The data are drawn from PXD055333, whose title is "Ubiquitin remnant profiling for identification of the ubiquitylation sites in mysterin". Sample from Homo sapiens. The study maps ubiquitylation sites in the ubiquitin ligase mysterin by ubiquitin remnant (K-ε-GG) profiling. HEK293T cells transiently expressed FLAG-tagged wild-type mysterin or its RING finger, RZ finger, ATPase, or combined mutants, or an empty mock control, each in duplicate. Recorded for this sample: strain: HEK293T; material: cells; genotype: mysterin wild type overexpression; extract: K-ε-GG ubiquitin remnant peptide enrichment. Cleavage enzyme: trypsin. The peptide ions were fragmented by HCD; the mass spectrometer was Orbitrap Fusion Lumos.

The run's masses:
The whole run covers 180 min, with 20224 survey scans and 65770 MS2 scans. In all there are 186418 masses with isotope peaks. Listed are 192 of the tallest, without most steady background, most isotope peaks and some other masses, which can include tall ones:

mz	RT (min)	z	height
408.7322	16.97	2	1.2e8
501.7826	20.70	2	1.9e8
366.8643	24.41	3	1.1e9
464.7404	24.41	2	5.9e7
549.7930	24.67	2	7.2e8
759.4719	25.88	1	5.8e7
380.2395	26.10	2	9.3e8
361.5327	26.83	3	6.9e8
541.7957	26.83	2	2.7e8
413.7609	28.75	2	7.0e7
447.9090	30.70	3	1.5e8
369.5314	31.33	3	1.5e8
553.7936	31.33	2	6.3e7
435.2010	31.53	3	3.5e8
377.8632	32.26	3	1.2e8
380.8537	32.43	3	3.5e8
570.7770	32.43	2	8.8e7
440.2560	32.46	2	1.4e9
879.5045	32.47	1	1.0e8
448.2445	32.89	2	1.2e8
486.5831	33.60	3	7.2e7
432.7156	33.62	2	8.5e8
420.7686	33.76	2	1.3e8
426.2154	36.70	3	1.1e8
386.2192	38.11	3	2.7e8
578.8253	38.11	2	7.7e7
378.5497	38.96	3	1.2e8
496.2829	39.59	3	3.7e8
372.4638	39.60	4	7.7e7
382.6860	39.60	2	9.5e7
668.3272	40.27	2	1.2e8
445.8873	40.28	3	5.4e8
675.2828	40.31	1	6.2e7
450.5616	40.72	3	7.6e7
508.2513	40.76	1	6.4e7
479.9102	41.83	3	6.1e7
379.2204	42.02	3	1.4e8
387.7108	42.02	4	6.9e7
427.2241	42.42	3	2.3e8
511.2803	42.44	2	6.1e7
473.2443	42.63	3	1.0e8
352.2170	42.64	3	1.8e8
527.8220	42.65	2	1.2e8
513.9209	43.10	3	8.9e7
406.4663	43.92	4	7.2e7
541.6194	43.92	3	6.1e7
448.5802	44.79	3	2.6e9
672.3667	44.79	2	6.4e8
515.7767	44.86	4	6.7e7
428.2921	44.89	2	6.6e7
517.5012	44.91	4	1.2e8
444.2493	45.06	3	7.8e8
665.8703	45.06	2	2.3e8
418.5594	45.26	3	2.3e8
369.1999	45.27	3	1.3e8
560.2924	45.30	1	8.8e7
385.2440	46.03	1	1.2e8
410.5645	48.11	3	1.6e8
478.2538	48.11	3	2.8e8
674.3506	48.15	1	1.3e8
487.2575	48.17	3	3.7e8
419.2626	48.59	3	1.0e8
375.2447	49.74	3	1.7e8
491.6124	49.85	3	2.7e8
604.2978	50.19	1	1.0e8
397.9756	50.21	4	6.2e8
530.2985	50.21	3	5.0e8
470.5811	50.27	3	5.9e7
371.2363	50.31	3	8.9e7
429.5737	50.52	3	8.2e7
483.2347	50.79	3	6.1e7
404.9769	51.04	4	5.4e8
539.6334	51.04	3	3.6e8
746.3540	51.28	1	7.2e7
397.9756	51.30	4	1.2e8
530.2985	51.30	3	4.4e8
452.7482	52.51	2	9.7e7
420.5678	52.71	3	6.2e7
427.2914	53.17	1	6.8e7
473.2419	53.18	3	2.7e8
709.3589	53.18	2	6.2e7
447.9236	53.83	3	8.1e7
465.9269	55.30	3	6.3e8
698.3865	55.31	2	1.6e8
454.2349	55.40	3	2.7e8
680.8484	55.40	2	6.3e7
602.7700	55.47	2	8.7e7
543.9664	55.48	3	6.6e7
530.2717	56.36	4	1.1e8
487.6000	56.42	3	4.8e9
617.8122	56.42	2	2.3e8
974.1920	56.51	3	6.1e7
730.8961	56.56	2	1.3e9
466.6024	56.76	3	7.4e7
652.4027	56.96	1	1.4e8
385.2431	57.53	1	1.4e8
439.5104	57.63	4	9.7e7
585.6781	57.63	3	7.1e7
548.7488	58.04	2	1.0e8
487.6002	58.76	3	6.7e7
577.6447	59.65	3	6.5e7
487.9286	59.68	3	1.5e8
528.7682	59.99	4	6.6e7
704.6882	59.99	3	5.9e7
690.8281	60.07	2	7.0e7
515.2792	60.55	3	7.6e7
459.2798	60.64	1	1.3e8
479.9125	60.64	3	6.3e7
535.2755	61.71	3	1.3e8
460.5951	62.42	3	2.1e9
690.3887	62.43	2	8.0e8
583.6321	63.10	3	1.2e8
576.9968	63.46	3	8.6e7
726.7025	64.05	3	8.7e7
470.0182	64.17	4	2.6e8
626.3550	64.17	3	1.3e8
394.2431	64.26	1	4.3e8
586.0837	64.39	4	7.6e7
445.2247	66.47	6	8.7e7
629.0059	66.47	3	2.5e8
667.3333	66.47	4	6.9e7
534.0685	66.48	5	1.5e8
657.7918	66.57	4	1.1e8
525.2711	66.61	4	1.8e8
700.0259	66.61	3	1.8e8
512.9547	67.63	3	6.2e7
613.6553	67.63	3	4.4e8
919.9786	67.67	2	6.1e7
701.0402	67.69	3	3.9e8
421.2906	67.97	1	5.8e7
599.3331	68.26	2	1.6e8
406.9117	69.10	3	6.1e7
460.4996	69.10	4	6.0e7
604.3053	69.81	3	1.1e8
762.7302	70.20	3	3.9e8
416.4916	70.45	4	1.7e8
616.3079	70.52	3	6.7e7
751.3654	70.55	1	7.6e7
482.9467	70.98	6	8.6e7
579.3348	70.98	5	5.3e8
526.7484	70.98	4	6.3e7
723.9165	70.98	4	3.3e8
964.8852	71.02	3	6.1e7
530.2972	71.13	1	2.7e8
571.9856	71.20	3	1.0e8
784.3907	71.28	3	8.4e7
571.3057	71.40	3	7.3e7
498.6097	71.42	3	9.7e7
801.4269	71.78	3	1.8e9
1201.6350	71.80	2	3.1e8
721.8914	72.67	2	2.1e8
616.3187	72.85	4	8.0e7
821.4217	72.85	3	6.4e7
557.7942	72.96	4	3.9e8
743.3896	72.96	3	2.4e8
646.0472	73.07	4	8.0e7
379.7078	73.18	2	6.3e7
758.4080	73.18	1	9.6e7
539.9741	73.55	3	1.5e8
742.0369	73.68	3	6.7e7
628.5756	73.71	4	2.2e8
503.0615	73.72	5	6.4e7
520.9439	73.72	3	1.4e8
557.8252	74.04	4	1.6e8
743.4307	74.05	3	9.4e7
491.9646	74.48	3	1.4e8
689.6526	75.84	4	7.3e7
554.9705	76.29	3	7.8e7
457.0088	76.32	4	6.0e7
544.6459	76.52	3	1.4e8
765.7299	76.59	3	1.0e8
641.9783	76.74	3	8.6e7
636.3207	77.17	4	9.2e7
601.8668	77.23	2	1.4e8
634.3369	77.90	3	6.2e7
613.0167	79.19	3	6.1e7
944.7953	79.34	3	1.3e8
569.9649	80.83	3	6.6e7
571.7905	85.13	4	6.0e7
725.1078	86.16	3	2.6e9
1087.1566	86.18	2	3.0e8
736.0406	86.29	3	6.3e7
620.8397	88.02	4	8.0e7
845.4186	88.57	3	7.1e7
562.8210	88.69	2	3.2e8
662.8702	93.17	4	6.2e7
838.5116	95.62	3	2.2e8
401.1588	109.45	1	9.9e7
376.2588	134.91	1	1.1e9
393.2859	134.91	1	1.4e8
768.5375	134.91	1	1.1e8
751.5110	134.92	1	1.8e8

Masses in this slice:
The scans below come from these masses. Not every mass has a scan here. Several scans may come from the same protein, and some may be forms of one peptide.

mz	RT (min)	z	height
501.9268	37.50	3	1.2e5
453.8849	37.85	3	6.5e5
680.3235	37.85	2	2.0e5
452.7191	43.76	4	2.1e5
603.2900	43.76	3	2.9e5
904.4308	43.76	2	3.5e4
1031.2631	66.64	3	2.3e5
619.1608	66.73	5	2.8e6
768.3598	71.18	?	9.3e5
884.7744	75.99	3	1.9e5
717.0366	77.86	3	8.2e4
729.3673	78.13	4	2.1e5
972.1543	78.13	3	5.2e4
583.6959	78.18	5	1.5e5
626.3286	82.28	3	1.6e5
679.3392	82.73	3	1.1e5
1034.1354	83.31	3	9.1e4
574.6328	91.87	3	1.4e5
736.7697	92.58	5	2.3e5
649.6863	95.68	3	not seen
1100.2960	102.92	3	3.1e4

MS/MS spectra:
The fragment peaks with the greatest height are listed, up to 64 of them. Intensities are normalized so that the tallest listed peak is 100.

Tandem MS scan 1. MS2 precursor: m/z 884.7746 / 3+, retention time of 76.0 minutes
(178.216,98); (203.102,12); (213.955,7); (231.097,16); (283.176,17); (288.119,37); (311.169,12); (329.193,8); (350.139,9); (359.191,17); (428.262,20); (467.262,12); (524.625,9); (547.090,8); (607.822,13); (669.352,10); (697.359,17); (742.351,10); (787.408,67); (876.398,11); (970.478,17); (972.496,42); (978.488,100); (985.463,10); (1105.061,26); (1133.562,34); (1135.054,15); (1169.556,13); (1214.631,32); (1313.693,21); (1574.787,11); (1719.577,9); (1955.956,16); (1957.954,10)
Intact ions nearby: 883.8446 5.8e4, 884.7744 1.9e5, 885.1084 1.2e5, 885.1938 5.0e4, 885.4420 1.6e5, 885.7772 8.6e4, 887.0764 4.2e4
Rank 1: TEGVGPGVPGEVEMVK(+114.04)GQPFDVGPR
Match probability: 90%
From: Mitogen-activated protein kinase 3 (MAPK3, P27361)
Explained peaks: y3 (329.193), y4 (428.262), y7 (787.408), y9 (972.496), y10 (1214.631), y10²⁺ (607.822), y11 (1313.693), y17 (1955.956), y17²⁺ (978.488), y20²⁺ (1105.061), y21²⁺ (1133.562), b2 (231.097), b3 (288.119), b8 (697.359), a2 (203.102), a8 (669.352), int(GVGP) (311.169)

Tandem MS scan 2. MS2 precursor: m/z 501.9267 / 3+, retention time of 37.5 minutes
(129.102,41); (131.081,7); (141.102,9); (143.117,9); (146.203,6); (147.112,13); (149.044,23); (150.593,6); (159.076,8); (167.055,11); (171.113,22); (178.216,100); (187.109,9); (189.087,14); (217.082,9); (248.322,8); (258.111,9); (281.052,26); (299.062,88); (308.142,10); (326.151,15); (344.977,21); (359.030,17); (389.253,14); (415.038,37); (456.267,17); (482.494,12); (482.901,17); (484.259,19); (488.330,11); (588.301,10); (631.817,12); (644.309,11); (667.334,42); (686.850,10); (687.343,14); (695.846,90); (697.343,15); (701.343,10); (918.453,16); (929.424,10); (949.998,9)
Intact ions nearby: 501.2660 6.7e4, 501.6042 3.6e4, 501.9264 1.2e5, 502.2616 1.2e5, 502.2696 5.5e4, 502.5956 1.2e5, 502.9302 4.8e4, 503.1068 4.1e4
Rank 1: LGASEKDAEDVK(+114.04)K
Match probability: 99%
From: Serine/threonine-protein kinase N2 (PKN2, Q16513)
Explained peaks: y1 (147.112), y2 (389.253), y7 (918.453), y9²⁺ (588.301), y10²⁺ (631.817), y11²⁺ (667.334), y12²⁺ (695.846), b2 (171.113), b7 (701.343), y1-H2O (129.102), a2 (143.117)

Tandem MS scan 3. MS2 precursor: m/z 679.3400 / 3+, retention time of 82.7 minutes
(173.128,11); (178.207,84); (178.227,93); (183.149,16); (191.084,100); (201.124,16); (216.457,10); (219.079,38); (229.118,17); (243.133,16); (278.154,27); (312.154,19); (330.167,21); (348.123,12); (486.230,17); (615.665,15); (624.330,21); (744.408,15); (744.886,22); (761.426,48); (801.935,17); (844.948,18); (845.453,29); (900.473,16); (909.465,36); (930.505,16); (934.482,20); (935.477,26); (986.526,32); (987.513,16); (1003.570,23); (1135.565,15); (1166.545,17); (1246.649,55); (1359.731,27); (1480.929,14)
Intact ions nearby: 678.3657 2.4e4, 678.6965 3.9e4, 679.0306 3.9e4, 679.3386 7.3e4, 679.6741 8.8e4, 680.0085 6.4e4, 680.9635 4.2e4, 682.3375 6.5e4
Rank 1: SMESIEIDQK(+114.04)LQEIMK
Match probability: 99%
From: Dual specificity mitogen-activated protein kinase kinase 7 (MAP2K7, O14733)
Explained peaks: y2 (278.154), y6 (761.426), y7 (1003.570), y9 (1246.649), y10 (1359.731), y11²⁺ (744.886), y13²⁺ (844.948), y14²⁺ (909.465), b2 (219.079), b3 (348.123), y6-NH3 (744.408), y7-NH3 (986.526), y14-H2O²⁺ (900.473), a2 (191.084), int(SI-CO) (173.128), int(SI) (201.124), int(ID) (229.118), int(IE) (243.133), int(ESI-H2O) (312.154), int(ESI) (330.167), int(DQK(+114.04)) (486.230), y13²⁺+i (845.453)

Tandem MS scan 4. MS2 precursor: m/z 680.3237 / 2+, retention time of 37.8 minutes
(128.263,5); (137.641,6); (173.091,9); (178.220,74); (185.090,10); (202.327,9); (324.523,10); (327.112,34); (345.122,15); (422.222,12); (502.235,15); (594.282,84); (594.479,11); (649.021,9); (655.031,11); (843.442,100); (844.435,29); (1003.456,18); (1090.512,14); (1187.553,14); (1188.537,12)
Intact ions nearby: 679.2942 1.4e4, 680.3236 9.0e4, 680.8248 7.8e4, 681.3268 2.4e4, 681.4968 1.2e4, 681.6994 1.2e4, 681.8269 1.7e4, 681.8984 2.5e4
Rank 1: ATPSC(+57.02)PPEMK(+114.04)K
Match probability: 60%
Other possibilities: ATPSC(+57.02)PPEMKK(+114.04) (confidence 25%)
Too few site-determining ions to place the modification firmly.
From: Transmembrane protein 214 (TMEM214, Q6NUQ4)
Explained peaks under the best match: y6 (843.442), y6²⁺ (422.222), y7 (1003.456), y7²⁺ (502.235), y8 (1090.512), y9 (1187.553), y9²⁺ (594.282), b2 (173.091), int(PS) (185.090), int(PSC(+57.02)-H2O) (327.112), int(PSC(+57.02)) (345.122)

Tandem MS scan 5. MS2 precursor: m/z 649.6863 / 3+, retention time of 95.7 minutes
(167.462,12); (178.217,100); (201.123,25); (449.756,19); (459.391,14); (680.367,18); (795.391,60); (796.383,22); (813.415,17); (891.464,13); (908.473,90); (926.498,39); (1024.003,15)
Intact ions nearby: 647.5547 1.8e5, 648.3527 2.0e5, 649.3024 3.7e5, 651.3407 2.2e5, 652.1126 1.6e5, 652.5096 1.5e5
Rank 1: DLK(+114.04)LDNLLLDTEGFVK
Match probability: 90%
From: Serine/threonine-protein kinase N2 (PKN2, Q16513)
Explained peaks: y6 (680.367), y7 (795.391), y8 (908.473), b6 (813.415), b7 (926.498), b6-NH3 (796.383), a2 (201.123)

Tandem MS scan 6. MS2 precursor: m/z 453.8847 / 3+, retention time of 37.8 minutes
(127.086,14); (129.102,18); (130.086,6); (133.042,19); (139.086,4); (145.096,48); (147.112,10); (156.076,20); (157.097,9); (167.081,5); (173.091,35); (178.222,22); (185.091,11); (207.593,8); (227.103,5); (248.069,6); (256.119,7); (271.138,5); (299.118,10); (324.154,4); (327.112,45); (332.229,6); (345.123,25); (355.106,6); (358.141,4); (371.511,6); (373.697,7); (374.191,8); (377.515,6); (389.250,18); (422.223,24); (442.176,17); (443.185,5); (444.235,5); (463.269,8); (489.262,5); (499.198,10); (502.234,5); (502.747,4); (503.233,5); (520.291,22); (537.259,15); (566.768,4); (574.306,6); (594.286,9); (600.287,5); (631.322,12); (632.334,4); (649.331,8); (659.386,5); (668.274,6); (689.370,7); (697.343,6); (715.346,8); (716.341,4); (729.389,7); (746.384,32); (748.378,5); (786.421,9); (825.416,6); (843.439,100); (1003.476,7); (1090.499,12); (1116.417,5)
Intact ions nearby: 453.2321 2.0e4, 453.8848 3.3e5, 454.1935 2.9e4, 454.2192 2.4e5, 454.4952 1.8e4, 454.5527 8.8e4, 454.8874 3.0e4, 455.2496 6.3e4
Rank 1: ATPSC(+57.02)PPEMK(+114.04)K
Match probability: 99%
From: Transmembrane protein 214 (TMEM214, Q6NUQ4)
Explained peaks: y1 (147.112), y2 (389.250), y3 (520.291), y4 (649.331), y5 (746.384), y5²⁺ (373.697), y6 (843.439), y6²⁺ (422.223), y7 (1003.476), y7²⁺ (502.234), y8 (1090.499), y9²⁺ (594.286), b2 (173.091), y1-H2O (129.102), y1-NH3 (130.086), y4-H2O (631.322), y6-H2O (825.416), b5-H2O (499.198), a2 (145.096), int(PS-CO) (157.097), int(PS-H2O) (167.081), int(PS) (185.091), int(PE) (227.103), int(SC(+57.02)) (248.069), int(PPE) (324.154), int(PSC(+57.02)-H2O) (327.112), int(PSC(+57.02)) (345.123), int(PEM) (358.141), int(PSC(+57.02)P) (442.176), int(PSC(+57.02)PPE) (668.274), imm. C(cam) (133.042)

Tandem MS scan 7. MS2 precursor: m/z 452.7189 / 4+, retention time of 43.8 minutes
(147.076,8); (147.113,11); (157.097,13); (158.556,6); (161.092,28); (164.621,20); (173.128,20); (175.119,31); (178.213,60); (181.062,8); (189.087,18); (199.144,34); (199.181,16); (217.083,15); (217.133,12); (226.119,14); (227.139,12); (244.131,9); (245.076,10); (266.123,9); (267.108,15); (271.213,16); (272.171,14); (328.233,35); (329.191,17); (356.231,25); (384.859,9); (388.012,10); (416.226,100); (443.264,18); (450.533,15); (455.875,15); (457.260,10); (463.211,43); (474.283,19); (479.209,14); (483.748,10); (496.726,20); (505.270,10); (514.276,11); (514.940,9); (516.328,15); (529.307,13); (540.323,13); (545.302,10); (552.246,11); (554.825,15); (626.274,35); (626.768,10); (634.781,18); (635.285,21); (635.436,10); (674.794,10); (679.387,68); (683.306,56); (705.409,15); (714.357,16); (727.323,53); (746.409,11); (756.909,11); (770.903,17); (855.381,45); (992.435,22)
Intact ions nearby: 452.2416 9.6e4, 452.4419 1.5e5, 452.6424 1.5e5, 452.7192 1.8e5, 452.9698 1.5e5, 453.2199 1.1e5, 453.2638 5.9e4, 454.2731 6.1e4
Rank 1: K(+114.04)ISPFEHQTYC(+57.02)QR
Match probability: 99%
From: Mitogen-activated protein kinase 3 (MAPK3, P27361) (or a close relative)
Explained peaks: y1 (175.119), y3 (463.211), y4 (626.274), y5 (727.323), y6 (855.381), y7 (992.435), y7²⁺ (496.726), y9²⁺ (634.781), y10²⁺ (683.306), y10³⁺ (455.875), b2 (356.231), b3 (443.264), y8-H2O²⁺ (552.246), y10-NH3²⁺ (674.794), a2 (328.233), y9²⁺+i (635.285)

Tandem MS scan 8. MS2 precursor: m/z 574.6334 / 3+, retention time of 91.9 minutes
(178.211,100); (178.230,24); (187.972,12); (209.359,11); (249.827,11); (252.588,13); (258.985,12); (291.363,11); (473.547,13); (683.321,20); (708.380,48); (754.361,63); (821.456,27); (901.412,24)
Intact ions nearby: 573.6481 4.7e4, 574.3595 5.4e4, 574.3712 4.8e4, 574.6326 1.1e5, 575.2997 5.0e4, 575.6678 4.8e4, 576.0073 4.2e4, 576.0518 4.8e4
Rank 1: HPFLVNLFAC(+57.02)FQTK
Match probability: 90%
From: Serine/threonine-protein kinase N2 (PKN2, Q16513)
Explained peaks: y5 (683.321), y6 (754.361), y7 (901.412), b6 (708.380), b7 (821.456)

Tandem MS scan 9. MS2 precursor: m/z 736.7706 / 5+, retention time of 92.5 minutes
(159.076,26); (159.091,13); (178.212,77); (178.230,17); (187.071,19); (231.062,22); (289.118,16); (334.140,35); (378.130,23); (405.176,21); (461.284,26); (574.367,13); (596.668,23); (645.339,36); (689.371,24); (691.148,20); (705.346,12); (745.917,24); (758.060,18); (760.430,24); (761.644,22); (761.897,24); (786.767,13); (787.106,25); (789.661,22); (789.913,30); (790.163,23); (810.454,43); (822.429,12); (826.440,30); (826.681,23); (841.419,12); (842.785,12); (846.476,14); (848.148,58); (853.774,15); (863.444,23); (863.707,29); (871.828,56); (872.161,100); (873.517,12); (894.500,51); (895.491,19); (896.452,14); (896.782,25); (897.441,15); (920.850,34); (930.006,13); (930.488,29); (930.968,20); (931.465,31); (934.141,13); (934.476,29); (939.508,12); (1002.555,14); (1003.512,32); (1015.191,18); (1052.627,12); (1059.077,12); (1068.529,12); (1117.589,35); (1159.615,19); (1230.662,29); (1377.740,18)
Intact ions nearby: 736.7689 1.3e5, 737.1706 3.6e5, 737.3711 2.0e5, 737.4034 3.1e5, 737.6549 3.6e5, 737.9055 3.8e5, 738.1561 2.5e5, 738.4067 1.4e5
Rank 1: DDFFIK(+114.04)IETWHKPDLGTLENVHGLDPNTWK
Match probability: 60%
Other possibilities: DDFFIKIETWHK(+114.04)PDLGTLENVHGLDPNTWK (confidence 30%)
Too few site-determining ions to place the modification firmly.
From: Phosphatidylinositol transfer protein beta isoform (PITPNB, P48739)
Explained peaks under the best match: y5 (645.339), y8 (930.488), y13²⁺ (761.897), y18²⁺ (1003.512), y23³⁺ (896.452), y24³⁺ (934.141), b2 (231.062), b3 (378.130), b10²⁺ (705.346), imm. W (159.091), y23³⁺+i (896.782), y24³⁺+i (934.476)

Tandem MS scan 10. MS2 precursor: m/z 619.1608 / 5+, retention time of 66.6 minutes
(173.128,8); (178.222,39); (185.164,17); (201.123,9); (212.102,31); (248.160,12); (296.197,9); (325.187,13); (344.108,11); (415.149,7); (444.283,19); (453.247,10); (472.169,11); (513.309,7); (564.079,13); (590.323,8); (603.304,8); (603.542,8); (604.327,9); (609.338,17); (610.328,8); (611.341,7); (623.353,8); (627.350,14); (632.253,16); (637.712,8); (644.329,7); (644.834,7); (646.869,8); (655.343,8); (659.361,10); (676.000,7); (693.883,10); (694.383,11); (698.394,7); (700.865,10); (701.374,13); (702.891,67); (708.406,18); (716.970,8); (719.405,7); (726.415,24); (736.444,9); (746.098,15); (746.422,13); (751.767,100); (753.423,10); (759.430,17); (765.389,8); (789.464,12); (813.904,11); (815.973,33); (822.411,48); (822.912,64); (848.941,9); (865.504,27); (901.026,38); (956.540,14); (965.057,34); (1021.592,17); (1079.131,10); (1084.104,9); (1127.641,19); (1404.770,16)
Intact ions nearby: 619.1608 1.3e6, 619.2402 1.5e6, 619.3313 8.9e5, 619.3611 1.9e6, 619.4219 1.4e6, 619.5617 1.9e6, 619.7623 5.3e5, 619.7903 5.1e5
Rank 1: VTIAQGGVLPNIQAVLLPKK(+114.04)TESHHKAK
Match probability: 30%
Other possibilities: VTIAQGGVLPNIQAVLLPKKTESHHKAK(+114.04) (confidence 30%); VTIAQGGVLPNIQAVLLPKKTESHHK(+114.04)AK (confidence 25%); VTIAQGGVLPNIQAVLLPK(+114.04)KTESHHKAK (confidence 10%)
Too few site-determining ions to place the modification firmly.
From: Histone H2A type 2-A (H2AC18, Q6FI13) (or a close relative)
Explained peaks under the best match: y9²⁺ (590.323), y11 (1404.770), y11²⁺ (702.891), y12²⁺ (759.430), y13²⁺ (815.973), y14²⁺ (865.504), y15²⁺ (901.026), y16²⁺ (965.057), y17²⁺ (1021.592), y18³⁺ (719.405), y19³⁺ (751.767), y20³⁺ (789.464), b2 (201.123), b5 (513.309), b7 (627.350), b8 (726.415), y11-H2O²⁺ (693.883), y11-NH3²⁺ (694.383), y16-NH3²⁺ (956.540), b3-H2O (296.197), b7-H2O (609.338), b7-NH3 (610.328), b8-H2O (708.406), a2 (173.128), int(PN) (212.102), int(LPN) (325.187), int(PNIQ) (453.247), int(PNIQAV) (623.353)

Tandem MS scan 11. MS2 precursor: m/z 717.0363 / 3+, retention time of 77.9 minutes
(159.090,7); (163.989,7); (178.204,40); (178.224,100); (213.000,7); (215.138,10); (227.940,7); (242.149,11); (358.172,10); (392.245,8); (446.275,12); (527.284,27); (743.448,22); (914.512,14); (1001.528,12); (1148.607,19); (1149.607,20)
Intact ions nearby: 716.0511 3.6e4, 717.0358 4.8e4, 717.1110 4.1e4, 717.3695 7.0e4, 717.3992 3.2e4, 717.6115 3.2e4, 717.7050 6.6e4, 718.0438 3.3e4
Rank 1: ELDK(+114.04)SQSVFSGNPSIWLK
Match probability: 90%
From: Transmembrane protein 214 (TMEM214, Q6NUQ4)
Explained peaks: y3 (446.275), y6 (743.448), y8 (914.512), y9 (1001.528), y10 (1148.607), a2 (215.138), imm. W (159.090), y10+i (1149.607)

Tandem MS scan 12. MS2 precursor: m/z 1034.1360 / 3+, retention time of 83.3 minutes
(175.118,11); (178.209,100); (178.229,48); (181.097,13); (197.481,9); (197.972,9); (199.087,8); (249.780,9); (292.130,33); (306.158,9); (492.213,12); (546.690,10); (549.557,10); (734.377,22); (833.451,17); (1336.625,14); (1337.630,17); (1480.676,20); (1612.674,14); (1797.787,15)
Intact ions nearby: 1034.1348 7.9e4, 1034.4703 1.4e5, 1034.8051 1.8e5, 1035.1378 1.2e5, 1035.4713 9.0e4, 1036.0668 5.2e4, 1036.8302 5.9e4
Rank 1: YQAEINDLENLGEMGSGTC(+57.02)GQVWK(+114.04)MR
Match probability: 90%
From: Dual specificity mitogen-activated protein kinase kinase 7 (MAP2K7, O14733)
Explained peaks: y1 (175.118), y2 (306.158), y4 (734.377), y5 (833.451), y10 (1336.625), y12 (1480.676), y15 (1797.787), b2 (292.130), b4 (492.213), y10+i (1337.630)

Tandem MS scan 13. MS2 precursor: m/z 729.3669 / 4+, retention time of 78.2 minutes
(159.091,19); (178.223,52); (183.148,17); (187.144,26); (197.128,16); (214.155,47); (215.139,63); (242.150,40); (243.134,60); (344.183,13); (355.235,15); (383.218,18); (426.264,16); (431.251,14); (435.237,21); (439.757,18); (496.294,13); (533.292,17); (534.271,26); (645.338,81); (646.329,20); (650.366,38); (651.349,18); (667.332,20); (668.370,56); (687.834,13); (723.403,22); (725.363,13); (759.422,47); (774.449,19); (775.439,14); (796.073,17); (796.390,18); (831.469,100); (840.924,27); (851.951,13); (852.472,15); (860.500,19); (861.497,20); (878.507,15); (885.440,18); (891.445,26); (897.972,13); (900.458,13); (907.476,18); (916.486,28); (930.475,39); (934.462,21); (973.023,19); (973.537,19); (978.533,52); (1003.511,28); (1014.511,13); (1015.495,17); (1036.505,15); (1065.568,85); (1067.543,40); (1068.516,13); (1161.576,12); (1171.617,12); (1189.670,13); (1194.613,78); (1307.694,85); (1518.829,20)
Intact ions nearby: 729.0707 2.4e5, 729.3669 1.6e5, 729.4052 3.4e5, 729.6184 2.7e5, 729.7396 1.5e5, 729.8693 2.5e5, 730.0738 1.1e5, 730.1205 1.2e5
Rank 1: IETWHK(+114.04)PDLGTLENVHGLDPNTWK
Match probability: 90%
From: Phosphatidylinositol transfer protein beta isoform (PITPNB, P48739)
Explained peaks: y5 (645.338), y8 (930.475), y9 (1067.543), y9²⁺ (534.271), y15²⁺ (840.924), y18²⁺ (1003.511), y22³⁺ (891.445), y23³⁺ (934.462), b2 (243.134), b3 (344.183), b5 (667.332), b10²⁺ (646.329), a2 (215.139), imm. W (159.091)

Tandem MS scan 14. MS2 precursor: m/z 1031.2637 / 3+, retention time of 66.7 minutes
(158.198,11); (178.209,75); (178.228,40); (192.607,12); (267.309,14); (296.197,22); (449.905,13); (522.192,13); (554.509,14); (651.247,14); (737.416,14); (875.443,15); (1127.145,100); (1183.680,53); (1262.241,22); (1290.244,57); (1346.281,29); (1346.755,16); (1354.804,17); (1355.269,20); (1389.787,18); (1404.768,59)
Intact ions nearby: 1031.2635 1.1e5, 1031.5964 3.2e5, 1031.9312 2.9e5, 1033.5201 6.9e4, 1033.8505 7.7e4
Rank 1: VTIAQGGVLPNIQAVLLPKK(+114.04)TESHHKAK
Match probability: 20%
Other possibilities: VTIAQGGVLPNIQAVLLPKKTESHHK(+114.04)AK (confidence 20%); VTIAQGGVLPNIQAVLLPK(+114.04)KTESHHKAK (confidence 15%)
Too few site-determining ions to place the modification firmly.
From: Histone H2A type 2-A (H2AC18, Q6FI13) (or a close relative), if the peptide is right
Explained peaks under the best match: y11 (1404.768), y19²⁺ (1127.145), y20²⁺ (1183.680), y23²⁺ (1290.244), y25²⁺ (1389.787), b3-H2O (296.197)

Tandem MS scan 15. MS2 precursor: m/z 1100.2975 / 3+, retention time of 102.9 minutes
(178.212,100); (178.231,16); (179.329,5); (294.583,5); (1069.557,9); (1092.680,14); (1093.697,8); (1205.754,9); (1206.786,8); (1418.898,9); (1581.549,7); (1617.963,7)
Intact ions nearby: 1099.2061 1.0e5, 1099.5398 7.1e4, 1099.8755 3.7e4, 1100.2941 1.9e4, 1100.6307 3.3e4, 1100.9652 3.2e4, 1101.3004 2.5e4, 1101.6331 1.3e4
Rank 1: NDEELNKLLGK(+114.04)VTIAQGGVLPNIQAVLLPK
Match probability: 50%
Other possibilities: NDEELNK(+114.04)LLGKVTIAQGGVLPNIQAVLLPK (confidence 10%)
Too few site-determining ions to place the modification firmly.
From: Histone H2A type 2-A (H2AC18, Q6FI13) (or a close relative), if the peptide is right
Explained peaks under the best match: y10 (1092.680), y11 (1205.754), y14 (1418.898), y16 (1617.963), b9 (1069.557)

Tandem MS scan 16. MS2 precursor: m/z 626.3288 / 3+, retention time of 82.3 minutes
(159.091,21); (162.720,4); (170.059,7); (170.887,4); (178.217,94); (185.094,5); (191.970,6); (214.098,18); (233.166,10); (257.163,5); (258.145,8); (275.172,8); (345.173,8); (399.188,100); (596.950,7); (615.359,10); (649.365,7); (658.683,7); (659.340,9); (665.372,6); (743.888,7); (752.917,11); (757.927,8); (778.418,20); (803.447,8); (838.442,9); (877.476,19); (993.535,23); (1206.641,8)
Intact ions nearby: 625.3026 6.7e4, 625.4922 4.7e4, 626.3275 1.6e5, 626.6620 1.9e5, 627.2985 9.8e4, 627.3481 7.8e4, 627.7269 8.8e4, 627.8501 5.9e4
Rank 1: WWGLQSK(+114.04)VENFIQK
Match probability: 90%
From: Phosphatidylinositol transfer protein beta isoform (PITPNB, P48739)
Explained peaks: y2 (275.172), y5 (649.365), y6 (778.418), y7 (877.476), y9 (1206.641), y12²⁺ (752.917), y2-NH3 (258.145), y10-NH3²⁺ (659.340), a2 (345.173), imm. W (159.091)

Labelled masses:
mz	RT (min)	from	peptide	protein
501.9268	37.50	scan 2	LGASEKDAEDVK(+114.04)K	PKN2
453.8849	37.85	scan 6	ATPSC(+57.02)PPEMK(+114.04)K	TMEM214
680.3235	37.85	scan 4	ATPSC(+57.02)PPEMK(+114.04)K (site uncertain)	TMEM214
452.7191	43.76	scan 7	K(+114.04)ISPFEHQTYC(+57.02)QR	MAPK3 (or a close relative)
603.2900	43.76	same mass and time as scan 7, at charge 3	K(+114.04)ISPFEHQTYC(+57.02)QR	MAPK3 (or a close relative)
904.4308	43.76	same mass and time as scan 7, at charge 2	K(+114.04)ISPFEHQTYC(+57.02)QR	MAPK3 (or a close relative)
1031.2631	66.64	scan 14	VTIAQGGVLPNIQAVLLPKK(+114.04)TESHHKAK (only a guess)	H2AC18 (or a close relative), if the peptide is right
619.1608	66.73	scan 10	VTIAQGGVLPNIQAVLLPKK(+114.04)TESHHKAK (site uncertain)	H2AC18 (or a close relative)
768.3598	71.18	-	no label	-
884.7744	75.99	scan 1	TEGVGPGVPGEVEMVK(+114.04)GQPFDVGPR	MAPK3
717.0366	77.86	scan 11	ELDK(+114.04)SQSVFSGNPSIWLK	TMEM214
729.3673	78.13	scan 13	IETWHK(+114.04)PDLGTLENVHGLDPNTWK	PITPNB
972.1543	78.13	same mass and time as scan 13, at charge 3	IETWHK(+114.04)PDLGTLENVHGLDPNTWK	PITPNB
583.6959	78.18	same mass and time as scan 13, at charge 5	IETWHK(+114.04)PDLGTLENVHGLDPNTWK	PITPNB
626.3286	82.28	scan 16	WWGLQSK(+114.04)VENFIQK	PITPNB
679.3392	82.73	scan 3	SMESIEIDQK(+114.04)LQEIMK	MAP2K7
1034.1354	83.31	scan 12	YQAEINDLENLGEMGSGTC(+57.02)GQVWK(+114.04)MR	MAP2K7
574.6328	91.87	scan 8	HPFLVNLFAC(+57.02)FQTK	PKN2
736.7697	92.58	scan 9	DDFFIK(+114.04)IETWHKPDLGTLENVHGLDPNTWK (site uncertain)	PITPNB
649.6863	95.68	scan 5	DLK(+114.04)LDNLLLDTEGFVK	PKN2
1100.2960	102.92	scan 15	NDEELNKLLGK(+114.04)VTIAQGGVLPNIQAVLLPK (uncertain)	H2AC18 (or a close relative), if the peptide is right

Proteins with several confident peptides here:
- Scans 1 and 7: 2 peptides of Mitogen-activated protein kinase 3 (MAPK3, P27361). These scans cover residues 17-41 and 72-84 of its 379 residues. 1 of the peptides could also come from a close relative.
- Scans 2, 5 and 8: 3 peptides of Serine/threonine-protein kinase N2 (PKN2, Q16513). These scans cover residues 717-730, 782-797 and 900-912 of its 984 residues.
- Scans 3 and 12: 2 peptides of Dual specificity mitogen-activated protein kinase kinase 7 (MAP2K7, O14733). These scans cover residues 86-101 and 113-138 of its 419 residues.
- Scans 4, 6 and 11: 2 peptides of Transmembrane protein 214 (TMEM214, Q6NUQ4). These scans cover residues 126-143 and 373-383 of its 689 residues.
- Scans 9, 13 and 16: 3 peptides of Phosphatidylinositol transfer protein beta isoform (PITPNB, P48739). These scans cover residues 105-134 and 202-215 of its 271 residues.